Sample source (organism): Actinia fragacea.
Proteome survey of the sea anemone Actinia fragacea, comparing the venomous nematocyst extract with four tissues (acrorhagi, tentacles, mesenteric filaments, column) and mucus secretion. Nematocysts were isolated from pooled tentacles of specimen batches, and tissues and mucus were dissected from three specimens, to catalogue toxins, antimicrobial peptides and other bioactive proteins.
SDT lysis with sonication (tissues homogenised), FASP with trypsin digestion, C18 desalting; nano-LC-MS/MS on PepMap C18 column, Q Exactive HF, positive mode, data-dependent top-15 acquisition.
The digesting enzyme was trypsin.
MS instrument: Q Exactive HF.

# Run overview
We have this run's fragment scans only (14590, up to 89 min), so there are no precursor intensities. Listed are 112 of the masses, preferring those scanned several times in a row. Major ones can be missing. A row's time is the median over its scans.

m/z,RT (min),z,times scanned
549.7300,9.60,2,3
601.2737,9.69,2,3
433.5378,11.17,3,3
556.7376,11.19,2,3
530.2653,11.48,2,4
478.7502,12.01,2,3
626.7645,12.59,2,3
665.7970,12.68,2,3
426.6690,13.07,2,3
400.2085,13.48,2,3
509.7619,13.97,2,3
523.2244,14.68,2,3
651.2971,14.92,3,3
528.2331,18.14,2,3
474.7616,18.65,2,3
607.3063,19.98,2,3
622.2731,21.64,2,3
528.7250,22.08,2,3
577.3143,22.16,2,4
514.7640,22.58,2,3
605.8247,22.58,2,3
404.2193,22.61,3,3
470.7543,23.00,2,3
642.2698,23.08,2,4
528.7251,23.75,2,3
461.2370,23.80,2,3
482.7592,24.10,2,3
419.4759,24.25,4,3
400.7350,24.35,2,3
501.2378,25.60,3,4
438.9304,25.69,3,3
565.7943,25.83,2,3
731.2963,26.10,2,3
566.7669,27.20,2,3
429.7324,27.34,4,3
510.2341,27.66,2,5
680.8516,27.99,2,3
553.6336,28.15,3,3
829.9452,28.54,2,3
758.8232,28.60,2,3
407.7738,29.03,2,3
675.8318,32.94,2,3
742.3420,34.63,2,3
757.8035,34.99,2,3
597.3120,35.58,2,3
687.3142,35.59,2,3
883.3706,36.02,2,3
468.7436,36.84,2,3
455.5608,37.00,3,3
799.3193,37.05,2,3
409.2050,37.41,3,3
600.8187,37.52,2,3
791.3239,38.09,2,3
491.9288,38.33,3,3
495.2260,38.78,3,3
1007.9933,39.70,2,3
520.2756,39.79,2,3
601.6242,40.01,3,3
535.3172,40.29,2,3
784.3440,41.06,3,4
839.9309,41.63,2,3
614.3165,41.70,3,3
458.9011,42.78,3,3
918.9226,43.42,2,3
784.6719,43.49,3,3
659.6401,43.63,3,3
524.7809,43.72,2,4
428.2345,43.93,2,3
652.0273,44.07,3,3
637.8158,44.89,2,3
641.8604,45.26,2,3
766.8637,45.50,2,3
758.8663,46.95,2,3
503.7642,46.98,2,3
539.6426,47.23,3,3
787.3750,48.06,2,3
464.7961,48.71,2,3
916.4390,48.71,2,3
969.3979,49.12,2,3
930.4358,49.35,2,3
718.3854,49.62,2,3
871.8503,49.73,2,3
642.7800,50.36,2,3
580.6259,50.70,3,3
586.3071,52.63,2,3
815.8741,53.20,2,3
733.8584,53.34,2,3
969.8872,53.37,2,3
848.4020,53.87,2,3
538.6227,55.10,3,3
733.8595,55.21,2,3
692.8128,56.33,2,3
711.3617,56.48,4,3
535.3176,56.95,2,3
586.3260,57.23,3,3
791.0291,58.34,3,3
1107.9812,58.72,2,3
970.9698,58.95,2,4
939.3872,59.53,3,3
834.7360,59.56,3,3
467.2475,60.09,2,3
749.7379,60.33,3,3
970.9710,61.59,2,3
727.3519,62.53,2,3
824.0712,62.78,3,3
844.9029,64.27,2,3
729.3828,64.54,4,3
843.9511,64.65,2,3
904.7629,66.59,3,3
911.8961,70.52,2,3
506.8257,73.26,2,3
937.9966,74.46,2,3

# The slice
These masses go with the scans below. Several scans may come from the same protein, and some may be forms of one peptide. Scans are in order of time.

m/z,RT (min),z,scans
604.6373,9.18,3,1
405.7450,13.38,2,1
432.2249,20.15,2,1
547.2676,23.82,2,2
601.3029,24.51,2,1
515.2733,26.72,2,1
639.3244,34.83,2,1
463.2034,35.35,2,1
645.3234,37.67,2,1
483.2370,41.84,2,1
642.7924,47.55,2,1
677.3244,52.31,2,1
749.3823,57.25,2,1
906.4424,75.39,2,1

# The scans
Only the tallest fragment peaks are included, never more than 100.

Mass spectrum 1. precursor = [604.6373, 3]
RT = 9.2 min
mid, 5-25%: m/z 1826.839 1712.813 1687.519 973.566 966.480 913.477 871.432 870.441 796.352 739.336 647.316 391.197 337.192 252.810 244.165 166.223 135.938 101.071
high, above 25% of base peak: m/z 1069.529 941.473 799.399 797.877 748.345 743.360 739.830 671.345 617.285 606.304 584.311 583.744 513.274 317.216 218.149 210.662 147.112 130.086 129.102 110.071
Peptide: REQVASQAAQHSSDVAK (99%)
Matched peaks: 147.112 = y1, 218.149 = y2, 317.216 = y3, 606.304 = y6, 743.360 = y7, 871.432 = y8, 513.274 = b4, 584.311 = b5, 671.345 = b6, 799.399 = b7, 870.441 = b8, 941.473 = b9, 1069.529 = b10, 647.316 = b12^2+, 748.345 = b14^2+, 797.877 = b15^2+, 129.102 = y1-H2O, 130.086 = y1-NH3, 391.197 = b7-H2O^2+, 739.336 = b14-H2O^2+, 739.830 = b14-NH3^2+, 913.477 = a9, 101.071 = imm(Q), 110.071 = imm(H)

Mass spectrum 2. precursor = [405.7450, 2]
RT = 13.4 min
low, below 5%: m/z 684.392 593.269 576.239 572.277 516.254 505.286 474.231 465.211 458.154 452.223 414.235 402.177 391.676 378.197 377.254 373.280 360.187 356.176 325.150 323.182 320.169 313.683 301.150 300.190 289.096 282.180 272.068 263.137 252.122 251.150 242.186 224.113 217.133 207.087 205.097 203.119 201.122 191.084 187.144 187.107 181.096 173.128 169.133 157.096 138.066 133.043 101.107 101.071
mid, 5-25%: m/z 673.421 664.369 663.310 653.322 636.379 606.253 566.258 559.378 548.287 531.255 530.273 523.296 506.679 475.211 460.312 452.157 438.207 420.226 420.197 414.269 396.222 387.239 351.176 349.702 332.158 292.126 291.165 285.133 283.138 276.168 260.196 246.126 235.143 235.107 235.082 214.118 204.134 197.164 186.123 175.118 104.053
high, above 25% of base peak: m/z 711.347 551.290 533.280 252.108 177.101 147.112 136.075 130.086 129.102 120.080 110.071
Peptide: HNVSLLK (99%)
Matched peaks: 147.112 = y1, 260.196 = y2, 373.280 = y3, 460.312 = y4, 559.378 = y5, 673.421 = y6, 252.108 = b2, 351.176 = b3, 438.207 = b4, 551.290 = b5, 664.369 = b6, 129.102 = y1-H2O, 130.086 = y1-NH3, 242.186 = y2-H2O, 235.082 = b2-NH3, 420.197 = b4-H2O, 533.280 = b5-H2O, 224.113 = a2, 323.182 = a3, 523.296 = a5, 636.379 = a6, 282.180 = internal VSL-H2O, 283.138 = internal NVS-H2O, 300.190 = internal VSL, 301.150 = internal NVS, 414.235 = internal NVSL, 101.107 = imm(K), 110.071 = imm(H)

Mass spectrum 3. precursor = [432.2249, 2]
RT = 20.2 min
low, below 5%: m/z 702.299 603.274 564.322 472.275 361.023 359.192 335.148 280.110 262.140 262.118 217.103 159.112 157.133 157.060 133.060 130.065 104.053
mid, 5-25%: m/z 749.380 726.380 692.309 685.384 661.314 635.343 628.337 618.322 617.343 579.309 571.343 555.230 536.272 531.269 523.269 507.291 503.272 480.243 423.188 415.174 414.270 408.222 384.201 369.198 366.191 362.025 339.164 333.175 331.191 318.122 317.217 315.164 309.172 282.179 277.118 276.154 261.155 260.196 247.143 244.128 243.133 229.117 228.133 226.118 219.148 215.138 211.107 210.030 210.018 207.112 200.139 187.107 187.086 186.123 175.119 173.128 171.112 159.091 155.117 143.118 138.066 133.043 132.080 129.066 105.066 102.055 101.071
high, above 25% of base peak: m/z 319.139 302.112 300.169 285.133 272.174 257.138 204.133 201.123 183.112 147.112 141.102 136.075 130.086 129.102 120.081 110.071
Peptide: HFVFEGK (99%)
Matched peaks: 147.112 = y1, 204.133 = y2, 333.175 = y3, 480.243 = y4, 579.309 = y5, 726.380 = y6, 285.133 = b2, 384.201 = b3, 531.269 = b4, 129.102 = y1-H2O, 130.086 = y1-NH3, 186.123 = y2-H2O, 187.107 = y2-NH3, 315.164 = y3-H2O, 366.191 = b3-H2O, 257.138 = a2, 503.272 = a4, 102.055 = imm(E), 110.071 = imm(H), 120.081 = imm(F)

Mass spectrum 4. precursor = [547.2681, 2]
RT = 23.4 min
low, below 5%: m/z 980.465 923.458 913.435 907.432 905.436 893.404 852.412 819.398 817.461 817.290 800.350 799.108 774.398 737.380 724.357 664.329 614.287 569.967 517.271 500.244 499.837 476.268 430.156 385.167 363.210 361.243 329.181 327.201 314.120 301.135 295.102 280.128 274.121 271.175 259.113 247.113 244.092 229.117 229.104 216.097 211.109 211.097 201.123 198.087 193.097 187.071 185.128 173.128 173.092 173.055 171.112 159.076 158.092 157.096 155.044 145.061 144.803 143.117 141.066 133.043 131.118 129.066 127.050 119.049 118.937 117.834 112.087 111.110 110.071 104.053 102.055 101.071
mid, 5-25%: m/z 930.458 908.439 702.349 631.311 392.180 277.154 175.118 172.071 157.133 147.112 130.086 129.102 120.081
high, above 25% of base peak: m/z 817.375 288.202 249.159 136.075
Peptide: YLDANNDIR (99%)
Matched peaks: 175.118 = y1, 288.202 = y2, 517.271 = y4, 631.311 = y5, 702.349 = y6, 817.375 = y7, 930.458 = y8, 277.154 = b2, 392.180 = b3, 158.092 = y1-NH3, 271.175 = y2-NH3, 500.244 = y4-NH3, 614.287 = y5-NH3, 800.350 = y7-NH3, 913.435 = y8-NH3, 249.159 = a2, 159.076 = internal DA-CO, 187.071 = internal DA, 201.123 = internal LD-CO, 229.117 = internal LD, 112.087 = imm(R-NH3), 136.075 = imm(Y)

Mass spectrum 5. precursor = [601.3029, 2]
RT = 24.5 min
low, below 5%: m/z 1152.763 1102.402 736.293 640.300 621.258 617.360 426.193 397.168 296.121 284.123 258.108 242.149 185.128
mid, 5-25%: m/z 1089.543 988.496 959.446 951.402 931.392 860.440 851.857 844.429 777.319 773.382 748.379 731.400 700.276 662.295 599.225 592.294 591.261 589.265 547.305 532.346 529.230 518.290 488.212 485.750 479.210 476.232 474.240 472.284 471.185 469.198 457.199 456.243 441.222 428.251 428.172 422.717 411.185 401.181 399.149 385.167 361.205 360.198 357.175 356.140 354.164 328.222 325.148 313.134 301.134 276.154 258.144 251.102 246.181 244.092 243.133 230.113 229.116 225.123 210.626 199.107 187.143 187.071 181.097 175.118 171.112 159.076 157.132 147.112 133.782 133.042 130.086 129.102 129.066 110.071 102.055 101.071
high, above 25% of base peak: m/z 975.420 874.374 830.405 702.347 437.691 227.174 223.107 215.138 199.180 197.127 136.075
Peptide: LITPDADAEEK (99%)
Matched peaks: 147.112 = y1, 276.154 = y2, 476.232 = y4, 591.261 = y5, 662.295 = y6, 777.319 = y7, 874.374 = y8, 437.691 = y8^2+, 975.420 = y9, 488.212 = y9^2+, 227.174 = b2, 328.222 = b3, 129.102 = y1-H2O, 130.086 = y1-NH3, 258.144 = y2-H2O, 479.210 = y9-H2O^2+, 199.180 = a2, 592.294 = precursor-H2O^2+, 258.108 = internal ADA, 284.123 = internal PDA, 385.167 = internal TPDA, 399.149 = internal PDAD, 599.225 = internal PDADAE, 102.055 = imm(E)

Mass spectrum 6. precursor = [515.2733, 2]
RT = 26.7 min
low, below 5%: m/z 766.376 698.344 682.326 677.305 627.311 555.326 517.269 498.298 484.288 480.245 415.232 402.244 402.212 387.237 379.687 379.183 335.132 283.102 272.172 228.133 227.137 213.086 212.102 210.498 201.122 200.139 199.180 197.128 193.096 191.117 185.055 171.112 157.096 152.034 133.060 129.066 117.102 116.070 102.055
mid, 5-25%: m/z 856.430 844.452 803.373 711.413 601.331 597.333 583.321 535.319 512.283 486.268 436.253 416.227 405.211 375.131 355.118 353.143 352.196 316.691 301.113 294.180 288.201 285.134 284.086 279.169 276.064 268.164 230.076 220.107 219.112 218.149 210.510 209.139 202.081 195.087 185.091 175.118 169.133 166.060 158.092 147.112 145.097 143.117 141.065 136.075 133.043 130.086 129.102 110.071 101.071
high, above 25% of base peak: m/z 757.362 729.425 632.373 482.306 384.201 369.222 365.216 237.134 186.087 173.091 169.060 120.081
Peptide: ANDPPVAFAK (99%)
Matched peaks: 147.112 = y1, 218.149 = y2, 365.216 = y3, 436.253 = y4, 535.319 = y5, 268.164 = y5^2+, 632.373 = y6, 316.691 = y6^2+, 729.425 = y7, 844.452 = y8, 186.087 = b2, 301.113 = b3, 129.102 = y1-H2O, 130.086 = y1-NH3, 200.139 = y2-H2O, 201.122 = y2-NH3, 169.060 = b2-NH3, 283.102 = b3-H2O, 284.086 = b3-NH3, 158.092 = a2, 294.180 = internal PPV, 415.232 = internal PVAF, 486.268 = internal PVAFA, 512.283 = internal PPVAF, 583.321 = internal PPVAFA, 120.081 = imm(F)

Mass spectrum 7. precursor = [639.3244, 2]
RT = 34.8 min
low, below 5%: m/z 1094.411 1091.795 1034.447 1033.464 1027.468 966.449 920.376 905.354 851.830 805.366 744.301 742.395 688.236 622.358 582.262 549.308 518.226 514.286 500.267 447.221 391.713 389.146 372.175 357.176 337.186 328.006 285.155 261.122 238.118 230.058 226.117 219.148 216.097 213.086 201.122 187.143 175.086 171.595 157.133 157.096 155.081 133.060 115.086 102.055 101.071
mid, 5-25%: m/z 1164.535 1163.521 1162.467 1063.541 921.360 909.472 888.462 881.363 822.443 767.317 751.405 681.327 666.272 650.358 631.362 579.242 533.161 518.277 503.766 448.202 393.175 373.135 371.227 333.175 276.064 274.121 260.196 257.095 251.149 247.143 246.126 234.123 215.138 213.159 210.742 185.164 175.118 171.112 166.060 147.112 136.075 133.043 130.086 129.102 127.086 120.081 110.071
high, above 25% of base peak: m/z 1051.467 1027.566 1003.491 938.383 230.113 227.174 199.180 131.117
Peptide: ILIGNTSMDADK (99%)
Matched peaks: 147.112 = y1, 333.175 = y3, 448.202 = y4, 579.242 = y5, 666.272 = y6, 767.317 = y7, 881.363 = y8, 938.383 = y9, 1051.467 = y10, 227.174 = b2, 129.102 = y1-H2O, 130.086 = y1-NH3, 920.376 = y9-H2O, 921.360 = y9-NH3, 1033.464 = y10-H2O, 1034.447 = y10-NH3, 199.180 = a2, 171.112 = internal IG, 216.097 = internal NT, 285.155 = internal IGN

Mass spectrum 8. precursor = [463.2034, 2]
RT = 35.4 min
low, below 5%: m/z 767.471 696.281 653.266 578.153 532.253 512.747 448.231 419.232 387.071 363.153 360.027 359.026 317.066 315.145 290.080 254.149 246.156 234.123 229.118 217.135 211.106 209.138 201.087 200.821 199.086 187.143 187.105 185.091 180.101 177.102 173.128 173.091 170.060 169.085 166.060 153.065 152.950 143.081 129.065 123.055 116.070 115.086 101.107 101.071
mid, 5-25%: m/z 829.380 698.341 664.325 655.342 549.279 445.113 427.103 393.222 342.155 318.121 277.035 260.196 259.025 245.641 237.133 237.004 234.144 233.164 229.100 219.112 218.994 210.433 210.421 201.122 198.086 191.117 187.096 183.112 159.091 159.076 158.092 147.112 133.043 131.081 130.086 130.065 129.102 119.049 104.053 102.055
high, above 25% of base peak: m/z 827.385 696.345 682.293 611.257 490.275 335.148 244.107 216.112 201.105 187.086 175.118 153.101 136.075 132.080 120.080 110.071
Peptide: GWAFEC[+57.0215]R (75%) or something unlisted (25%)
Matched peaks: 175.118 = y1, 335.148 = y2, 611.257 = y4, 682.293 = y5, 244.107 = b2, 315.145 = b3, 158.092 = y1-NH3, 318.121 = y2-NH3, 216.112 = a2, 102.055 = imm(E), 120.080 = imm(F), 133.043 = imm(C(cam)), 159.091 = imm(W)

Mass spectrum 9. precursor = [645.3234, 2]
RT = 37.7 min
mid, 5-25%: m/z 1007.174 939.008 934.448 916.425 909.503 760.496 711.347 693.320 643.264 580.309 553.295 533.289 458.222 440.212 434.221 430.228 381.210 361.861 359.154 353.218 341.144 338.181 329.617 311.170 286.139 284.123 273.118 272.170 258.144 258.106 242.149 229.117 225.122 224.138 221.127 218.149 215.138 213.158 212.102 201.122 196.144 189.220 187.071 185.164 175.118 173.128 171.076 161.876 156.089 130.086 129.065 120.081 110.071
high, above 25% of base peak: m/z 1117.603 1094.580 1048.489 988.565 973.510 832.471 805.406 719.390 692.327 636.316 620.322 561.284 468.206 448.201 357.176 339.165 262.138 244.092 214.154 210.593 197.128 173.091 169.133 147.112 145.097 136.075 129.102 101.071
Peptide: QINEIMIGEDK (99%)
Matched peaks: 147.112 = y1, 262.138 = y2, 448.201 = y4, 561.284 = y5, 692.327 = y6, 805.406 = y7, 934.448 = y8, 1048.489 = y9, 242.149 = b2, 129.102 = y1-H2O, 130.086 = y1-NH3, 224.138 = b2-H2O, 225.122 = b2-NH3, 338.181 = b3-H2O, 339.165 = b3-NH3, 468.206 = b4-NH3, 580.309 = b5-H2O, 711.347 = b6-H2O, 101.071 = a1, 214.154 = a2, 636.316 = precursor-H2O^2+, 357.176 = internal INE
Likely interfering peptide: TAEGVIVSVESAK, 2+, precursor 645.35. Ions: 173.091 = b2, 218.149 = y2, 359.154 = b4, 434.221 = y4, 458.222 = b5, 533.289 = y5, 620.322 = y6, 719.390 = y7, 832.471 = y8, 988.565 = y10, 1117.603 = y11

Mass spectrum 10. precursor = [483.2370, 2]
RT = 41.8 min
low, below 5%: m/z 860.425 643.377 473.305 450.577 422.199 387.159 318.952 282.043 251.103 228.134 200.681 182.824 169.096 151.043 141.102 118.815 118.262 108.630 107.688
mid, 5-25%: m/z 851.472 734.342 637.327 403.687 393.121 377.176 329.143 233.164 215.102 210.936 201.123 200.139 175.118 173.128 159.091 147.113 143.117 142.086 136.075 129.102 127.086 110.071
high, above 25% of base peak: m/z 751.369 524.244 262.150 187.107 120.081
Peptide: DVNLFDSR (99%)
Matched peaks: 175.118 = y1, 262.150 = y2, 377.176 = y3, 524.244 = y4, 637.327 = y5, 751.369 = y6, 215.102 = b2, 329.143 = b3, 734.342 = y6-NH3, 187.107 = a2, 200.139 = internal NL-CO, 228.134 = internal NL, 120.081 = imm(F)

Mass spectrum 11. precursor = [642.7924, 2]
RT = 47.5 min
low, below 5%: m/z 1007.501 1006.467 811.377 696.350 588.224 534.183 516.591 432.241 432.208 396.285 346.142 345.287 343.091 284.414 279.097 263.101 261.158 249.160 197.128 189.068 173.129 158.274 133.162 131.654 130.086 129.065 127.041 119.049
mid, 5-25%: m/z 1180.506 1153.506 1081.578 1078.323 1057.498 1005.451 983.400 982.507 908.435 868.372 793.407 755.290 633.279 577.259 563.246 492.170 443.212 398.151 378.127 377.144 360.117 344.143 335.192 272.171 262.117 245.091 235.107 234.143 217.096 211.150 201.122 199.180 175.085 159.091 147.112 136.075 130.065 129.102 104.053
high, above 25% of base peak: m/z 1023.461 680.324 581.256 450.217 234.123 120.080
Peptide: NFDDIVMDTSK (99%)
Matched peaks: 147.112 = y1, 234.143 = y2, 335.192 = y3, 450.217 = y4, 581.256 = y5, 680.324 = y6, 793.407 = y7, 908.435 = y8, 1023.461 = y9, 262.117 = b2, 377.144 = b3, 492.170 = b4, 129.102 = y1-H2O, 130.086 = y1-NH3, 432.208 = y4-H2O, 563.246 = y5-H2O, 1005.451 = y9-H2O, 1153.506 = y10-NH3, 577.259 = y10-NH3^2+, 245.091 = b2-NH3, 360.117 = b3-NH3, 588.224 = b5-NH3, 234.123 = a2, 235.107 = internal FD-CO, 263.101 = internal FD, 344.143 = internal DDI, 346.142 = internal VMD, 378.127 = internal FDD, 443.212 = internal DDIV, 104.053 = imm(M), 120.080 = imm(F)

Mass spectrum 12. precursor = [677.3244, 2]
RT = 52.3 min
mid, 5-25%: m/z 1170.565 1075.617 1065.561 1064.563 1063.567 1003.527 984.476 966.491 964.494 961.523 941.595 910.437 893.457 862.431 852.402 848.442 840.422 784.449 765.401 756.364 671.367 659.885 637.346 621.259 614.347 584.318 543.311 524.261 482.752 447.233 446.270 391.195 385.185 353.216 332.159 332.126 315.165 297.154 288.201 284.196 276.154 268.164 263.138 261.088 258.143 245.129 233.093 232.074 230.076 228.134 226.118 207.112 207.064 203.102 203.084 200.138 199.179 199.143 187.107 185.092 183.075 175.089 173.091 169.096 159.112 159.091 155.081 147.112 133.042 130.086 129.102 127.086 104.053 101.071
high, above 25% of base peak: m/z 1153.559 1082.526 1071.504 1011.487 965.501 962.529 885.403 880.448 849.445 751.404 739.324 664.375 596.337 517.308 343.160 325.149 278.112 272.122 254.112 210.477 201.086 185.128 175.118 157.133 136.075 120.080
Peptide: EAAAMESFASALR (99%)
Matched peaks: 175.118 = y1, 288.201 = y2, 446.270 = y4, 517.308 = y5, 664.375 = y6, 751.404 = y7, 880.448 = y8, 1011.487 = y9, 1082.526 = y10, 1153.559 = y11, 201.086 = b2, 272.122 = b3, 343.160 = b4, 862.431 = y8-H2O, 183.075 = b2-H2O, 254.112 = b3-H2O, 325.149 = b4-H2O, 173.091 = a2, 315.165 = a4, 332.126 = internal AME, 104.053 = imm(M), 120.080 = imm(F)
Likely interfering peptide: IMAHAIQQAVLLGYNEEK, 3+, precursor 676.69. Ions: 147.112 = y1, 245.129 = b2, 276.154 = y2, 524.261 = b5, 637.346 = b6, 739.324 = y6, 765.401 = b7, 852.402 = y7, 893.457 = b8, 964.494 = b9, 1063.567 = b10, 1064.563 = y9

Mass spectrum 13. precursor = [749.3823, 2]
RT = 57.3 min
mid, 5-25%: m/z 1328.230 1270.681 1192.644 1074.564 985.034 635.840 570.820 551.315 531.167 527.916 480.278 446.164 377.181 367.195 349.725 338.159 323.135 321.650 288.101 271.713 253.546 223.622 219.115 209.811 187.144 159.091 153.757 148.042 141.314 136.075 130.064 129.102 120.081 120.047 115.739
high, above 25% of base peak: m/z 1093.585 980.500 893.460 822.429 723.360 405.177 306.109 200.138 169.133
Peptide: ASM[+15.9949]VLSAVGDALGYK (99%)
Matched peaks: 367.195 = y3, 480.278 = y4, 551.315 = y5, 723.360 = y7, 822.429 = y8, 893.460 = y9, 980.500 = y10, 1093.585 = y11, 1192.644 = y12, 306.109 = b3, 405.177 = b4, 129.102 = y1-H2O, 288.101 = b3-H2O, 377.181 = a4, 136.075 = imm(Y)

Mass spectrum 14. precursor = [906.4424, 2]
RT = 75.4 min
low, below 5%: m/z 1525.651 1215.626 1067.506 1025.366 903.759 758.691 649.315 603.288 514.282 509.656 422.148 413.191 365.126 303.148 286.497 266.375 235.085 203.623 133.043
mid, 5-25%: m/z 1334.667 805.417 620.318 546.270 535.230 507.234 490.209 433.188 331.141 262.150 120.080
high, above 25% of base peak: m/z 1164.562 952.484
Peptide: LGFC[+57.0215]GLPDFPFGLESR (90%)
Matched peaks: 262.150 = y2, 805.417 = y7, 952.484 = y8, 1067.506 = y9, 1164.562 = y10, 1334.667 = y12, 535.230 = b5, 507.234 = a5, 331.141 = internal C[+57.0215]GL, 365.126 = internal GFC[+57.0215], 422.148 = internal GFC[+57.0215]G, 120.080 = imm(F), 133.043 = imm(C(cam))

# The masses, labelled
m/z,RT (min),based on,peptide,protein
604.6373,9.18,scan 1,REQVASQAAQHSSDVAK,Caprin-1-like (A0A6P8IND7)
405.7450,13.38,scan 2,HNVSLLK,"Propionyl-CoA carboxylase alpha chain, mitochondrial (A0A6P8GWY6)"
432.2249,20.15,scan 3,HFVFEGK,Protein disulfide-isomerase (A0A6P8IJX6)
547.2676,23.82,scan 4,YLDANNDIR,Protein disulfide-isomerase (A0A6P8IJX6)
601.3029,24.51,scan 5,LITPDADAEEK,Caprin-1-like (A0A6P8IND7)
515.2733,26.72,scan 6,ANDPPVAFAK,Protein disulfide-isomerase (A0A6P8IJX6)
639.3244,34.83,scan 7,ILIGNTSMDADK,T-complex protein 1 subunit beta (A0A6P8HHW9)
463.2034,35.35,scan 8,GWAFEC[+57.0215]R (uncertain),"Propionyl-CoA carboxylase alpha chain, mitochondrial (A0A6P8GWY6), if the peptide is right"
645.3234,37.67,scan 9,QINEIMIGEDK,T-complex protein 1 subunit beta (A0A6P8HHW9)
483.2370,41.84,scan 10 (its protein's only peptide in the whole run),DVNLFDSR,Protein mab-21-like 2 (A0A6P8GYP4) (rests on one peptide)
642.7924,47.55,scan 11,NFDDIVMDTSK,Protein disulfide-isomerase (A0A6P8IJX6)
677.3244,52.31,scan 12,EAAAMESFASALR,T-complex protein 1 subunit beta (A0A6P8HHW9)
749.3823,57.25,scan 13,ASM[+15.9949]VLSAVGDALGYK,ADP-ribosylhydrolase ARH1 (A0A6P8I7S4)
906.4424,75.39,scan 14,LGFC[+57.0215]GLPDFPFGLESR,Betaine--homocysteine S-methyltransferase 1-like isoform X1 (A0A6P8I1E8)

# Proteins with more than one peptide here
- Scans 1 and 5: 2 peptides of Caprin-1-like (LOC116302796, A0A6P8IND7, Actinia tenebrosa). These scans cover residues 100-116 and 162-172 of its 453 residues.
- Scans 3, 4, 6 and 11: 4 peptides of Protein disulfide-isomerase (LOC116301764, A0A6P8IJX6, Actinia tenebrosa). These scans cover residues 108-117, 321-329, 369-375 and 532-542 of its 641 residues.
- Scans 7, 9 and 12: 3 peptides of T-complex protein 1 subunit beta (LOC116289398, A0A6P8HHW9, Actinia tenebrosa). These scans cover residues 235-246, 346-356 and 430-442 of its 534 residues.